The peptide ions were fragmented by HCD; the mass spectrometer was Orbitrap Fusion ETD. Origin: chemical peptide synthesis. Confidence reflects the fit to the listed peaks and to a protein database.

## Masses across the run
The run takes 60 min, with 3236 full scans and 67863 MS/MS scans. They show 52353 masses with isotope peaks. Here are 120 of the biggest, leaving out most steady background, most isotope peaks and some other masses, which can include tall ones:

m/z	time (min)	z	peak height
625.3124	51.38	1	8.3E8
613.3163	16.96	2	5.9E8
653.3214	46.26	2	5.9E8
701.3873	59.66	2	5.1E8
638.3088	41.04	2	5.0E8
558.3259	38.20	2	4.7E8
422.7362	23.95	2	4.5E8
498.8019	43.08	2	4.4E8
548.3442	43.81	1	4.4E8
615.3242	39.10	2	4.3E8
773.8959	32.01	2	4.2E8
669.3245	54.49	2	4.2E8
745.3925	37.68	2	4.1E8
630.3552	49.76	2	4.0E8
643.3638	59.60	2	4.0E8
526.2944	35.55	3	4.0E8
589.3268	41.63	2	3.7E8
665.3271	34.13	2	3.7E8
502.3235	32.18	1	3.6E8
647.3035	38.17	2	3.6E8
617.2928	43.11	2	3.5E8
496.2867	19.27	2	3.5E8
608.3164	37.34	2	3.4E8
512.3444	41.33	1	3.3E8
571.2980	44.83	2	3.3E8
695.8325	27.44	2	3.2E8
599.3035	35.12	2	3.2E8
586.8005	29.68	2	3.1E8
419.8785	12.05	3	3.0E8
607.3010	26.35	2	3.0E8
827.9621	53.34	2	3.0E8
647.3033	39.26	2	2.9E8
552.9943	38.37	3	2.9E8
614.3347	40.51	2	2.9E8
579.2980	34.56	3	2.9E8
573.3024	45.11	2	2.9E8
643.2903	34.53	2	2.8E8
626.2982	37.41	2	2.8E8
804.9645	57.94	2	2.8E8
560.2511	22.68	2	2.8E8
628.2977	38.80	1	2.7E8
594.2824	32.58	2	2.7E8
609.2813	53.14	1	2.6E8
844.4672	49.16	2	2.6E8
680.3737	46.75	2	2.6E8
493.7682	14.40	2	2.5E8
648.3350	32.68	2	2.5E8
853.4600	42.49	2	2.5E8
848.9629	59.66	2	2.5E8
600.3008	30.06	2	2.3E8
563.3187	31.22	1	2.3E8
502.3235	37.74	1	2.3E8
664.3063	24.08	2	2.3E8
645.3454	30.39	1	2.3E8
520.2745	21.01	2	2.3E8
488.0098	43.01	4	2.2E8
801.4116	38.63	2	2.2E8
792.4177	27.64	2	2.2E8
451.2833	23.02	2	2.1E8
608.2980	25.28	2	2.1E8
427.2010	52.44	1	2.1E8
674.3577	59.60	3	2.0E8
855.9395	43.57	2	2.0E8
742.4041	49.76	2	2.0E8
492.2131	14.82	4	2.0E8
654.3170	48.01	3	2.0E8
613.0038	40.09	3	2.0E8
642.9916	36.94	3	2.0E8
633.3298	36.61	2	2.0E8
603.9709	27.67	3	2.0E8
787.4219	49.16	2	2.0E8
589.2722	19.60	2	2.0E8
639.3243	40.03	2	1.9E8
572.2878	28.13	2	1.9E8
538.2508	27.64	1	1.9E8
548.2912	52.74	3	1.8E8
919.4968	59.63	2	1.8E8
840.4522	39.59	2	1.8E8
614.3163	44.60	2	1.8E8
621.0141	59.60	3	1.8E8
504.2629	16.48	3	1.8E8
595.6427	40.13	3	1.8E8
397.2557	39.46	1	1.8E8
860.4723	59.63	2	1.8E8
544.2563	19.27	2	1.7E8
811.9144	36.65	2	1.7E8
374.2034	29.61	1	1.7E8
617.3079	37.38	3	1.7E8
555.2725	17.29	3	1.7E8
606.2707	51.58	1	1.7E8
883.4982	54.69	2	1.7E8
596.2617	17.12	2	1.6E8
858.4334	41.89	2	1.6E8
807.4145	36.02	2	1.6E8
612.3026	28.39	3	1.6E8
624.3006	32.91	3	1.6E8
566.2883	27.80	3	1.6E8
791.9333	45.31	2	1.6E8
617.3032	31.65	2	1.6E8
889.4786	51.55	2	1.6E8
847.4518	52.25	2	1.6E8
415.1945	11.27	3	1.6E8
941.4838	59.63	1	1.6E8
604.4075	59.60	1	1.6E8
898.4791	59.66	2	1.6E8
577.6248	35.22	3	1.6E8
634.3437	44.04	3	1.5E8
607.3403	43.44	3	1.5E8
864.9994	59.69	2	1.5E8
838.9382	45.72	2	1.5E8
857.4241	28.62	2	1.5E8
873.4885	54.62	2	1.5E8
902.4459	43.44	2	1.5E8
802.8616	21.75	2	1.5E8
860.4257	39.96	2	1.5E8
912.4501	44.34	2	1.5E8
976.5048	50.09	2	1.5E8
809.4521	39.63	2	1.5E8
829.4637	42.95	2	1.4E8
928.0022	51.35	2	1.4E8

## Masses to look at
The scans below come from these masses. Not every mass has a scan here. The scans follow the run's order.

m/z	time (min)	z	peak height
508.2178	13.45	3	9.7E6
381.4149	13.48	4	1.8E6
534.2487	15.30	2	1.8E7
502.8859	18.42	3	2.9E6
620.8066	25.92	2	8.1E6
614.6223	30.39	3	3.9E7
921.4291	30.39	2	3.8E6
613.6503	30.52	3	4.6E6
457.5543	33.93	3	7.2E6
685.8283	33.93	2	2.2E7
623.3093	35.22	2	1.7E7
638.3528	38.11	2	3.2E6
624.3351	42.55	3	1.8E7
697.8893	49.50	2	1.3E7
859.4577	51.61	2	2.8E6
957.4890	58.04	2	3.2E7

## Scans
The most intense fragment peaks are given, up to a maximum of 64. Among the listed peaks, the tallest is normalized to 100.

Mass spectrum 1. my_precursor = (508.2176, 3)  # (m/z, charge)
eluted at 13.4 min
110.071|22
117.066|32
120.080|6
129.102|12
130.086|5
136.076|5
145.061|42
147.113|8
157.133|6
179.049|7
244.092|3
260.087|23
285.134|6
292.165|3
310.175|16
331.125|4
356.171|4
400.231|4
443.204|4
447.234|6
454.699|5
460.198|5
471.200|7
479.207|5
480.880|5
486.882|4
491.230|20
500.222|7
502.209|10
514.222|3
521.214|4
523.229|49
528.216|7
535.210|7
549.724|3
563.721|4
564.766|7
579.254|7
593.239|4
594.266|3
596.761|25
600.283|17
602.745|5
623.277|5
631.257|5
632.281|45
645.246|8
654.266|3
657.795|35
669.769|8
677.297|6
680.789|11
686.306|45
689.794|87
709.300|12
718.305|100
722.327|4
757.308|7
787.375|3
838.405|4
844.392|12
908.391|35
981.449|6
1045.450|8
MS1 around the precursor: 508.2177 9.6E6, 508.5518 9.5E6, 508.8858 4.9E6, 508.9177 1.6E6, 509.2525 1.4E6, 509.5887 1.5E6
Identified fragments:
y1 147.113
y2 310.175
y3 447.234
y4 594.266
y5 722.327
y7 908.391
y7++ 454.699
y8 1045.450
y8++ 523.229
y9++ 596.761
y10++ 632.281
y11++ 689.794
y11+++ 460.198
y12++ 718.305
y12+++ 479.207
b2 145.061
b3 260.087
b4 331.125
y1-H2O 129.102
y1-NH3 130.086
y2-H2O 292.165
y6-CH4SO 787.375
y7-CH4SO 844.392
y8-CH4SO 981.449
y8-CH4SO++ 491.230
y8-H2O++ 514.222
y9-CH4SO++ 564.766
y10-CH4SO++ 600.283
y10-H2O++ 623.277
y11-CH4SO++ 657.795
y11-H2O++ 680.789
y12-CH4SO++ 686.306
y12-H2O++ 709.300
b7-H2O 654.266
a2 117.066
p-CH4SO+++ 486.882
p-H2O+++ 502.209
int GDA 244.092
int FH 285.134
int AFH 356.171
int DAFH 471.200
immonium H 110.071
immonium F 120.080
immonium Y 136.076
Peptide matches:
1. SGDAFHGEQM[Oxidation]HYK (confident)

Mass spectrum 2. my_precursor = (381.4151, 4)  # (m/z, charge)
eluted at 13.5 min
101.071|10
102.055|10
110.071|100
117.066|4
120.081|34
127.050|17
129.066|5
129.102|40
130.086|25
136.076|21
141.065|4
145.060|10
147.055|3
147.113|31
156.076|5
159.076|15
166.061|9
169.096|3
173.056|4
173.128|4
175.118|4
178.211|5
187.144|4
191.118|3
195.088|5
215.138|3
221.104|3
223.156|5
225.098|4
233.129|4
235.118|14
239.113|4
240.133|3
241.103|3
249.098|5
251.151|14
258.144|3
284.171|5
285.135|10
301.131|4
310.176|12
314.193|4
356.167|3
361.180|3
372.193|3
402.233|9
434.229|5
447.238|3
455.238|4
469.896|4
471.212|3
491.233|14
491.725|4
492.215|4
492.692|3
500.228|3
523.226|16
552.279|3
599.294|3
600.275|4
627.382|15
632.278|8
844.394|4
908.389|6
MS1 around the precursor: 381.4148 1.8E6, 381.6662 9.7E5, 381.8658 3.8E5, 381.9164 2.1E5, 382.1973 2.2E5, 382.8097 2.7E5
The same neutral mass as scan 1, in a different charge state and at about the same time. Recurring here: scan 1's b2, y1, y2, y3, y7, y8++ and y10++.
Identified fragments:
y1 147.113
y2 310.176
y3 447.238
y7 908.389
y8++ 523.226
y10++ 632.278
b2 145.060
y1-H2O 129.102
y1-NH3 130.086
y7-CH4SO 844.394
y8-CH4SO++ 491.233
y10-CH4SO++ 600.275
b2-H2O 127.050
a2 117.066
int GD 173.056
int HG 195.088
int FH 285.135
int HY 301.131
int AFH 356.167
immonium Q 101.071
immonium E 102.055
immonium H 110.071
immonium F 120.081
immonium Y 136.076
Peptide matches:
1. SGDAFHGEQM[Oxidation]HYK (confident)

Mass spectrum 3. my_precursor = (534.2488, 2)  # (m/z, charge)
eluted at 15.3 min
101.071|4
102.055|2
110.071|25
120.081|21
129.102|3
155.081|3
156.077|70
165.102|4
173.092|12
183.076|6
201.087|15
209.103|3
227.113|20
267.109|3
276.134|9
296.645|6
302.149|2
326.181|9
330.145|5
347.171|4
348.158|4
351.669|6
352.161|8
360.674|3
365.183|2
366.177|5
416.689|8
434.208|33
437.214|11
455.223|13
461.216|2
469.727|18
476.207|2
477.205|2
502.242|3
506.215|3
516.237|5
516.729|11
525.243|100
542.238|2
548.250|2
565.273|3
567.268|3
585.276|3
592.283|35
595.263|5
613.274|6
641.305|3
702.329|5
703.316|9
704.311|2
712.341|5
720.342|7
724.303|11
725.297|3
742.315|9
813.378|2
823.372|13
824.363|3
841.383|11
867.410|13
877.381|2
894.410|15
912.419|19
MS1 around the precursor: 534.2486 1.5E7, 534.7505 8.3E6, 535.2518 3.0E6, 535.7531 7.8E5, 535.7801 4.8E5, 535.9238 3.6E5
Identified fragments:
y1 156.077
y2 227.113
y3 326.181
y4 455.223
y5 592.283
y5++ 296.645
y6 720.342
y6++ 360.674
y7 867.410
y7++ 434.208
y8++ 469.727
b2 201.087
b3 348.158
b5 613.274
b6 742.315
b7 841.383
b8 912.419
y2-H2O 209.103
y4-H2O 437.214
y6-H2O 702.329
y6-NH3 703.316
y6-H2O++ 351.669
y6-NH3++ 352.161
y8-NH3++ 461.216
b2-H2O 183.076
b3-H2O 330.145
b5-H2O 595.263
b6-H2O 724.303
b7-H2O 823.372
b7-NH3 824.363
b8-H2O 894.410
a1 102.055
a2 173.092
a5 585.276
a7 813.378
p-H2O++ 525.243
int HE 267.109
int FQ 276.134
int AFQ 347.171
int HEV 366.177
int FQHE 542.238
immonium Q 101.071
immonium H 110.071
immonium F 120.081
y6-NH3 isotope 704.311
b6-H2O isotope 725.297
Peptide matches:
1. EAFQHEVAH (confident)

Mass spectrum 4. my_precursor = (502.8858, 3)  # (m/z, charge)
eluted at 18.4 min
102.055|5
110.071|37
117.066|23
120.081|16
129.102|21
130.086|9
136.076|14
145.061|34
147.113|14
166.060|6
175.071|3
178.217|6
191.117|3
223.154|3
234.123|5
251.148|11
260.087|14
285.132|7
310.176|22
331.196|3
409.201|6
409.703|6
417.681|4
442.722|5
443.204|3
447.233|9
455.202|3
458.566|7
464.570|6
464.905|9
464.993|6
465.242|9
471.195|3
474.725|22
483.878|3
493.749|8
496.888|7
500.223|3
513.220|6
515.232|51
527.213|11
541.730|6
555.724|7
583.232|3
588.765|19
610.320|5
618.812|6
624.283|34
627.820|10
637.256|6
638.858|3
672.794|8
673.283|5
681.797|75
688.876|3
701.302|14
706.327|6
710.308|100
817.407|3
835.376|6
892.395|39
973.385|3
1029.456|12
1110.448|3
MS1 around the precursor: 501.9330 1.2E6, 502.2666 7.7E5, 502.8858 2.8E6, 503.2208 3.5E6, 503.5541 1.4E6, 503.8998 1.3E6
Against scan 1, this peptide measures about 16.00 Da lighter. Shared peaks include that scan's b2, b3, y1, y2 and y3. Moved by the same mass, divided by the ion's charge: scan 1's y5 to 706.327, y7 to 892.395, y8 to 1029.456, y8++ to 515.232, y9++ to 588.765.
Identified fragments:
y1 147.113
y2 310.176
y3 447.233
y5 706.327
y6 835.376
y7 892.395
y8 1029.456
y8++ 515.232
y9++ 588.765
y10++ 624.283
y11++ 681.797
y12++ 710.308
b2 145.061
b3 260.087
y1-H2O 129.102
y1-NH3 130.086
y11-H2O++ 672.794
y11-NH3++ 673.283
y12-H2O++ 701.302
a2 117.066
int FH 285.132
int DAFH 471.195
immonium E 102.055
immonium H 110.071
immonium F 120.081
immonium Y 136.076
Peptide matches:
1. SGDAFHGEQMHYK (confident)

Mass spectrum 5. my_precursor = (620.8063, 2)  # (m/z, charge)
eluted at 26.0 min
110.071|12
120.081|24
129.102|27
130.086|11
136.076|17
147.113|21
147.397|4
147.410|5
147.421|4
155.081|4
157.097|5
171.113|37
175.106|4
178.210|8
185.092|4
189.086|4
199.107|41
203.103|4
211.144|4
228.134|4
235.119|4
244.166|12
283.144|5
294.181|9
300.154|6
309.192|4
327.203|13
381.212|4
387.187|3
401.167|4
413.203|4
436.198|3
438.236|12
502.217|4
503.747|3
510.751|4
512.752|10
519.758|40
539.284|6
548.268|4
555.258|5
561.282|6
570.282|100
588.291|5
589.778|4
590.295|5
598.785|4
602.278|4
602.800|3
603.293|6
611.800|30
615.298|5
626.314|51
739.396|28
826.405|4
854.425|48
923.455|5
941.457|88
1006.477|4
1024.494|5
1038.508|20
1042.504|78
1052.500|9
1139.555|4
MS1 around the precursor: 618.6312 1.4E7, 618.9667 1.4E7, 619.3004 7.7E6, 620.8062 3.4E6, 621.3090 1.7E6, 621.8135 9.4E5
Identified fragments:
y1 147.113
y2 294.181
y3 381.212
y4 438.236
y5 539.284
y6 626.314
y7 739.396
y8 854.425
y9 941.457
y10 1042.504
y11 1139.555
y11++ 570.282
b2 199.107
b3 300.154
b4 387.187
b5 502.217
b6 615.298
y1-H2O 129.102
y1-NH3 130.086
y10-H2O 1024.494
y10-H2O++ 512.752
y11-H2O++ 561.282
a2 171.113
p-H2O++ 611.800
int TS 189.086
int PTSD 401.167
immonium F 120.081
Peptide matches:
1. TPTSDISTGSFK (confident)

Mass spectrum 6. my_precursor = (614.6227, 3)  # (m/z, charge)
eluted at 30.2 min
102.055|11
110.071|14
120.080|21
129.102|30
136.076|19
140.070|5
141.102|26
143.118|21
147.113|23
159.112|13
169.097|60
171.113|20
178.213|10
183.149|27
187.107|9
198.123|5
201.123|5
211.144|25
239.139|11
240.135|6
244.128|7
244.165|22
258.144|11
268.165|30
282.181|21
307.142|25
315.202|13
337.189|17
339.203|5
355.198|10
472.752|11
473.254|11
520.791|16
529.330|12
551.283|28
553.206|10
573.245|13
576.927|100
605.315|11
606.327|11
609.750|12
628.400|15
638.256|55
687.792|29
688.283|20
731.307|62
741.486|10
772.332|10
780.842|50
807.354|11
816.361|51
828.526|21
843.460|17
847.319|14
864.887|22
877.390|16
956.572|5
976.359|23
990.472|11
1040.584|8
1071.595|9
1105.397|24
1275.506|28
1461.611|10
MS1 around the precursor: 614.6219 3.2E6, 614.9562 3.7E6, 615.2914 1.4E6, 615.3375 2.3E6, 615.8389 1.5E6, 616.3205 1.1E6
Identified fragments:
y1 147.113
y2 307.142
y4 573.245
y6 847.319
y7 976.359
y8 1105.397
y8++ 553.206
y9++ 609.750
y10 1275.506
y10++ 638.256
y11++ 687.792
y12 1461.611
y12++ 731.307
y13++ 780.842
y14++ 816.361
y15++ 864.887
y15+++ 576.927
b2 211.144
b3 282.181
y1-H2O 129.102
y13-NH3++ 772.332
y14-H2O++ 807.354
a2 183.149
int PA-CO 141.102
int AV-CO 143.118
int VS-CO 159.112
int PA 169.097
int AV 171.113
int VS 187.107
int AVS-H2O 240.135
int SVG 244.128
int AVS 258.144
int PAV 268.165
int PAVS 355.198
immonium E 102.055
immonium H 110.071
y11++ isotope 688.283
Peptide matches:
1. LPAVSVGLEEC[Carbamidomethyl]NHEC[Carbamidomethyl]K (confident)

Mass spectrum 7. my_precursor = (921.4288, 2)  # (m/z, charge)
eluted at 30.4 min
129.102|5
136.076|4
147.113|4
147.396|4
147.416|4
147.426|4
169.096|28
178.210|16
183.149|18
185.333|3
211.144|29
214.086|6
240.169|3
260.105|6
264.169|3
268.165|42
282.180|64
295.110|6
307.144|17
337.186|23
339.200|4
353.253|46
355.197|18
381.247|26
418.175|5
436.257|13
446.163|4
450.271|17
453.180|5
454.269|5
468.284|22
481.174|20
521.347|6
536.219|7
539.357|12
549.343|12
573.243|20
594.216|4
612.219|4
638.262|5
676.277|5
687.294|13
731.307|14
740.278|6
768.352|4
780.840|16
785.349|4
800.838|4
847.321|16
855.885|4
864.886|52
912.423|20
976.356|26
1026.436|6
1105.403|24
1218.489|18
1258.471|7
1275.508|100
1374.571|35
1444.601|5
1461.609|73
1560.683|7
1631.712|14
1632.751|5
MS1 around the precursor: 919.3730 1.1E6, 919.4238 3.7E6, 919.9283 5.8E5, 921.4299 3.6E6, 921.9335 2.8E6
The same neutral mass as scan 6, at another charge and at about the same time. Shared peaks include scan 6's y7, y8, y10, y10++, y12, y12++, y13++ and y15++.
Identified fragments:
y1 147.113
y2 307.144
y4 573.243
y5 687.294
y6 847.321
y7 976.356
y8 1105.403
y9 1218.489
y10 1275.508
y10++ 638.262
y11 1374.571
y12 1461.609
y12++ 731.307
y13 1560.683
y13++ 780.840
y14 1631.712
y15++ 864.886
b2 211.144
b3 282.180
b4 381.247
b5 468.284
b14++ 768.352
y1-H2O 129.102
y3-H2O 418.175
y10-NH3 1258.471
y15-H2O++ 855.885
b3-H2O 264.169
b5-H2O 450.271
b6-H2O 549.343
a2 183.149
a4 353.253
p-H2O++ 912.423
int PA 169.096
int PAV 268.165
int PAVS 355.197
int PAVSV 454.269
Peptide matches:
1. LPAVSVGLEEC[Carbamidomethyl]NHEC[Carbamidomethyl]K (confident)

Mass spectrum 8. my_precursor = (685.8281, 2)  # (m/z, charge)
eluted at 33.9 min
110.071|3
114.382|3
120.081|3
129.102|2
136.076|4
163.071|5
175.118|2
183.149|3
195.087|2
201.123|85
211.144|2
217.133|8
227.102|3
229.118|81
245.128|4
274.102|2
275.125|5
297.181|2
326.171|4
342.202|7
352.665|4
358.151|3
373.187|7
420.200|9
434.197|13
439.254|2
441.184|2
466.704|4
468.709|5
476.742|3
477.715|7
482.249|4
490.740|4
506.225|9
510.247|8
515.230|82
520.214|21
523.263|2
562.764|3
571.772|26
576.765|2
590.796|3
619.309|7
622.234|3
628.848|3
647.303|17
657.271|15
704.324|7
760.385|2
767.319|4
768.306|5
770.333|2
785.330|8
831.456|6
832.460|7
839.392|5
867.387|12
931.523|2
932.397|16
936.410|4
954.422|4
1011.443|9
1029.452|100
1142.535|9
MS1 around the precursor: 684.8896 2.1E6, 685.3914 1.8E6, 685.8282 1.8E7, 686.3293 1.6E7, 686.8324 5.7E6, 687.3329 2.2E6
Identified fragments:
y2 163.071
y5 520.214
y6 657.271
y7 785.330
y8 932.397
y8++ 466.704
y9 1029.452
y9++ 515.230
y10 1142.535
y10++ 571.772
b2 229.118
b3 342.202
b4 439.254
b9++ 523.263
y7-H2O 767.319
y7-NH3 768.306
y9-H2O 1011.443
y9-H2O++ 506.225
y10-H2O++ 562.764
y11-H2O++ 619.309
a2 201.123
int LP-CO 183.149
int HG 195.087
int LP 211.144
int PF-CO 217.133
int PF 245.128
int HH 275.125
int HGY 358.151
int PFQ 373.187
int PFQH 510.247
int PFQHH 647.303
int PFQHHG 704.324
immonium H 110.071
immonium F 120.081
immonium Y 136.076
Peptide matches:
1. DILPFQHHGYSG (confident)

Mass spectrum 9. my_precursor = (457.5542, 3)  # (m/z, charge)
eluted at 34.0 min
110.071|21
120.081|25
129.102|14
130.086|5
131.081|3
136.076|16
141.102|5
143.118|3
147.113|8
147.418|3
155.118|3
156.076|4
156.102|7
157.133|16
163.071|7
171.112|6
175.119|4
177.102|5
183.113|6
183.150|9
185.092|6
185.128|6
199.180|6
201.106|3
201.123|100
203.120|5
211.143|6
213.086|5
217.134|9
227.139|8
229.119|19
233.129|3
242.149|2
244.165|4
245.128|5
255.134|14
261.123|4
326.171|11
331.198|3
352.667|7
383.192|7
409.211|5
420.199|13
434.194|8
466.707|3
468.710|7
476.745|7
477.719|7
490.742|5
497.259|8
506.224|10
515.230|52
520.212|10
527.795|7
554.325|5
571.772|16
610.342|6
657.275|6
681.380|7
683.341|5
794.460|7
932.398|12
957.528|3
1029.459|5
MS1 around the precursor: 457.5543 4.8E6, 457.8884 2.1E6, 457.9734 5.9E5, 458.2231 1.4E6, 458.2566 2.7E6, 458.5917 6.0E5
The same neutral mass as scan 8, at another charge and at about the same time. Shared peaks include that scan's y2, y5, y6, y8, y8++, y9, y9++ and y10++.
Identified fragments:
y2 163.071
y5 520.212
y6 657.275
y8 932.398
y8++ 466.707
y9 1029.459
y9++ 515.230
y10++ 571.772
b2 229.119
y9-H2O++ 506.224
a2 201.123
int LP-CO 183.150
int LP 211.143
int PF-CO 217.134
int PF 245.128
immonium H 110.071
immonium F 120.081
immonium Y 136.076
Peptide matches:
1. DILPFQHHGYSG (confident)

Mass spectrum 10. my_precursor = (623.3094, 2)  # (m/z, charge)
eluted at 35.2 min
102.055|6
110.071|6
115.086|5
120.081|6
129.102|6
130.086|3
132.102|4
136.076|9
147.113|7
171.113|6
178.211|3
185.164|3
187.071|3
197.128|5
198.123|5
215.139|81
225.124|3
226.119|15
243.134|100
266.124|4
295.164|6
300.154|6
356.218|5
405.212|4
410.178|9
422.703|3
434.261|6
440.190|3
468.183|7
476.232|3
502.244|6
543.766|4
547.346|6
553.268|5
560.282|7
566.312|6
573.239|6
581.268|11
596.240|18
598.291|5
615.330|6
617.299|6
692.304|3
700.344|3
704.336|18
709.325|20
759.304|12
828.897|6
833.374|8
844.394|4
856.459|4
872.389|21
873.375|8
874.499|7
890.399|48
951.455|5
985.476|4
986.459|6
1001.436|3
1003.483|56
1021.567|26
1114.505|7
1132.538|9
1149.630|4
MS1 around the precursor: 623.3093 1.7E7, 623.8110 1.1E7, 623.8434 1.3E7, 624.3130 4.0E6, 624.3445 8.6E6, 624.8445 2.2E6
Identified fragments:
y1 132.102
y2 295.164
y4 560.282
y5 617.299
y6 704.336
y7 833.374
y8 890.399
y9 1003.483
y9++ 502.244
y10 1132.538
b2 243.134
b3 356.218
b9 951.455
b9++ 476.232
b10 1114.505
y3-H2O 405.212
y8-H2O 872.389
y8-NH3 873.375
y9-H2O 985.476
y9-NH3 986.459
b2-H2O 225.124
a2 215.139
int LG 171.113
int GE 187.071
int HQ 266.124
int ELG 300.154
int SGHQ 410.178
immonium E 102.055
immonium H 110.071
immonium Y 136.076
Peptide matches:
1. LELGESGHQYL (confident)

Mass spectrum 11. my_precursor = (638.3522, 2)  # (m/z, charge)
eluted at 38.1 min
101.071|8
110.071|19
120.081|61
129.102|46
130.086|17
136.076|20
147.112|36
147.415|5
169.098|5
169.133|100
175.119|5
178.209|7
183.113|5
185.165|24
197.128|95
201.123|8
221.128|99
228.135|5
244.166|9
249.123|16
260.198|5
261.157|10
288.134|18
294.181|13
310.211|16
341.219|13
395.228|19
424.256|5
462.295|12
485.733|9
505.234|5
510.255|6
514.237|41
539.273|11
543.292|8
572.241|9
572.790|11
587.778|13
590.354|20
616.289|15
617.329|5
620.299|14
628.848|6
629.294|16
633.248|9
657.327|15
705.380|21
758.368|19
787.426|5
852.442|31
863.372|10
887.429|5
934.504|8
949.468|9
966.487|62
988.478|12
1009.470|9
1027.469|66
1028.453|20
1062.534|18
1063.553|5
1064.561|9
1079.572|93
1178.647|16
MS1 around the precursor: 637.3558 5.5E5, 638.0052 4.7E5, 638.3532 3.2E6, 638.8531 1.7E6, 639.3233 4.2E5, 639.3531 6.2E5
Identified fragments:
y1 147.112
y2 260.198
y4 462.295
y6 590.354
y7 705.380
y8 852.442
y9 966.487
y10 1079.572
y11 1178.647
b2 197.128
b3 310.211
b4 424.256
y1-H2O 129.102
y1-NH3 130.086
y9-NH3 949.468
y10-NH3 1062.534
a2 169.133
int IN 228.135
immonium F 120.081
y10-NH3 isotope 1063.553
Peptide matches:
1. PVINFDGATTLK (confident)

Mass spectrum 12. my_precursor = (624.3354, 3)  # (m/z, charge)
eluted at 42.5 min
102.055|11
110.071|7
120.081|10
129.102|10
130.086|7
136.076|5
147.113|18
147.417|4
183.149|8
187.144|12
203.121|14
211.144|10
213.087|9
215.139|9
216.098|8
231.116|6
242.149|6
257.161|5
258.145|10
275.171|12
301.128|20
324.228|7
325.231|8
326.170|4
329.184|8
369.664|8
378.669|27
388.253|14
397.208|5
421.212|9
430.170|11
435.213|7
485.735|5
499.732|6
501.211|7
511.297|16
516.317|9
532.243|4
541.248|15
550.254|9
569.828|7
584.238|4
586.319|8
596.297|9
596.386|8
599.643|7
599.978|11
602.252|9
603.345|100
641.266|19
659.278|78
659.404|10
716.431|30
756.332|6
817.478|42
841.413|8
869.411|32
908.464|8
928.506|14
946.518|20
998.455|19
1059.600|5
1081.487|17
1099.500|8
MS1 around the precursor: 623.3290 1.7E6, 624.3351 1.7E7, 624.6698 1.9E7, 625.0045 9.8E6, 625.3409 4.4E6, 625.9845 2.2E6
Identified fragments: no assignments
Peptide matches: unassigned

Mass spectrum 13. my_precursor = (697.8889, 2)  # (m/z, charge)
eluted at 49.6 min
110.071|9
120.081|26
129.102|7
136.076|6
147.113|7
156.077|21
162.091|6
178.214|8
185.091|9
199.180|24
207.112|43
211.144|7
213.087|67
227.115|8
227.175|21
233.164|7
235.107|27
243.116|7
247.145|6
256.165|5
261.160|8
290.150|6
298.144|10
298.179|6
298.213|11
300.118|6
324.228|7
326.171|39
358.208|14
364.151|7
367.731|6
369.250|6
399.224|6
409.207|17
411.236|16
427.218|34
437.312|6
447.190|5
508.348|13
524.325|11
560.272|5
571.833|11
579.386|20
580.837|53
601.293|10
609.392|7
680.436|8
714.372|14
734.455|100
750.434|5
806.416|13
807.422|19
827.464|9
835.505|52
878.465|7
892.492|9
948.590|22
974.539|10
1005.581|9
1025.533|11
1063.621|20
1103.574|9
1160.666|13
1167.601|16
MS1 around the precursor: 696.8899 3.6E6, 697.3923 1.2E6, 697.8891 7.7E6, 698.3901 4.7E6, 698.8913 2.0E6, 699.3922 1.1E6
Identified fragments:
y1 156.077
y2 227.115
y4 411.236
y7 734.455
y7++ 367.731
y8 835.505
y9 948.590
y10 1063.621
y11 1160.666
y11++ 580.837
b2 235.107
b4 447.190
b5 560.272
y11-H2O++ 571.833
a2 207.112
int SP 185.091
int II-CO 199.180
int PI 211.144
int PD 213.087
int II 227.175
int LAA 256.165
int ILA 298.213
int SPD 300.118
int PII 324.228
int PDI 326.171
int ILAA 369.250
int PDIT 427.218
int PIIL 437.312
int PIILA 508.348
int PIILAA 579.386
immonium H 110.071
immonium F 120.081
Peptide matches:
1. FSPDITPIILAAH (confident)

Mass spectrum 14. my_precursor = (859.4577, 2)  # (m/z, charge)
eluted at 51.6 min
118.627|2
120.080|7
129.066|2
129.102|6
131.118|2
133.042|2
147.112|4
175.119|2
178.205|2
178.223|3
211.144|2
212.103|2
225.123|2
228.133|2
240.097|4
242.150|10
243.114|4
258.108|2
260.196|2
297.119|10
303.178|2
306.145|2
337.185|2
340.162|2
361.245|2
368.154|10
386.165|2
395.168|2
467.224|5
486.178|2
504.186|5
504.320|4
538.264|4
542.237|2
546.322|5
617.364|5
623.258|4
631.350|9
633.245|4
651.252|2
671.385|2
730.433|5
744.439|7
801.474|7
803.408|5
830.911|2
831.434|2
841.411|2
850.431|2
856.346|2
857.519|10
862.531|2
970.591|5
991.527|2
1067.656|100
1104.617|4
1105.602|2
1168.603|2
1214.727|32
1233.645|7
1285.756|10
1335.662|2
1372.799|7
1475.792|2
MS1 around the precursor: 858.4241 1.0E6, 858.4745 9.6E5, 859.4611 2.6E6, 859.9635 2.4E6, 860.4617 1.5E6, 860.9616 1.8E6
Identified fragments:
y1 175.119
y3 303.178
y6 631.350
y7 744.439
y8 857.519
y9 970.591
y10 1067.656
y11 1214.727
y12 1285.756
y13 1372.799
b2 129.066
b6 504.186
b7 651.252
b6-H2O 486.178
b7-H2O 633.245
a7 623.258
int PL 211.144
int QL 242.150
int SAF 306.145
immonium F 120.080
immonium C(cam) 133.042
Peptide matches:
1. AGGC[Carbamidomethyl]SAFPLLLSQLGAR (confident)

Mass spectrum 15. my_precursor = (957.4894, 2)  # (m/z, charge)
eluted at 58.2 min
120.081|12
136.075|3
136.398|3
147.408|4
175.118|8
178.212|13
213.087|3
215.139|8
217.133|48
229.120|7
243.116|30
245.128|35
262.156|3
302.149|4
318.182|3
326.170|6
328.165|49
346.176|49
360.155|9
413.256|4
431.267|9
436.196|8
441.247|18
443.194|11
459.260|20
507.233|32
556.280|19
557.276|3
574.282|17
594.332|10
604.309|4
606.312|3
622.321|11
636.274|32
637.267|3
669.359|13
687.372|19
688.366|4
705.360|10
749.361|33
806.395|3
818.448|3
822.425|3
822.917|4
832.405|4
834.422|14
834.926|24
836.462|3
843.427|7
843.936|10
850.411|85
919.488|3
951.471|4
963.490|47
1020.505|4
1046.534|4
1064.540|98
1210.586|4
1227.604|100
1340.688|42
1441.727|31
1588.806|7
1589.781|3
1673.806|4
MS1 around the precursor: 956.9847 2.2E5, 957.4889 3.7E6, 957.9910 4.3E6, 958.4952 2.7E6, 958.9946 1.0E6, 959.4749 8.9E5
Identified fragments:
y1 175.118
y3 436.196
y4 507.233
y5 636.274
y6 749.361
y8 963.490
y10 1227.604
y11 1340.688
y12 1441.727
y13 1588.806
y14++ 843.427
b2 229.120
b3 326.170
b5 574.282
b6 687.372
b8 951.471
y10-NH3 1210.586
y14-H2O++ 834.422
y14-NH3++ 834.926
b5-H2O 556.280
b6-H2O 669.359
b7-H2O 832.405
b9-H2O 1046.534
int DP 213.087
int TL 215.139
int PF-CO 217.133
int PF 245.128
int PFT-H2O 328.165
int PFT 346.176
int DPF 360.155
int PFTL 459.260
int PFTLY 622.321
immonium F 120.081
immonium Y 136.075
b5-H2O isotope 557.276
y5 isotope 637.267
b6 isotope 688.366
y14++ isotope 843.936
Peptide matches:
1. LDPFTLYTLTLEAC[Carbamidomethyl]TR (confident)

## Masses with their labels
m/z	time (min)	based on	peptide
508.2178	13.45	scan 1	SGDAFHGEQM[Oxidation]HYK
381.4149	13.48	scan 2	SGDAFHGEQM[Oxidation]HYK
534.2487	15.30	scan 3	EAFQHEVAH
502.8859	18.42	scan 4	SGDAFHGEQMHYK
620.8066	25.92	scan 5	TPTSDISTGSFK
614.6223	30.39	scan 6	LPAVSVGLEEC[Carbamidomethyl]NHEC[Carbamidomethyl]K
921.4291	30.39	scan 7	LPAVSVGLEEC[Carbamidomethyl]NHEC[Carbamidomethyl]K
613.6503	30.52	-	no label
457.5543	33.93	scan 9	DILPFQHHGYSG
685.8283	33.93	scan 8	DILPFQHHGYSG
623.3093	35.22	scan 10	LELGESGHQYL
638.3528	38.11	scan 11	PVINFDGATTLK
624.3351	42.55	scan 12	no label
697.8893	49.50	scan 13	FSPDITPIILAAH
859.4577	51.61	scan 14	AGGC[Carbamidomethyl]SAFPLLLSQLGAR
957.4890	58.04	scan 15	LDPFTLYTLTLEAC[Carbamidomethyl]TR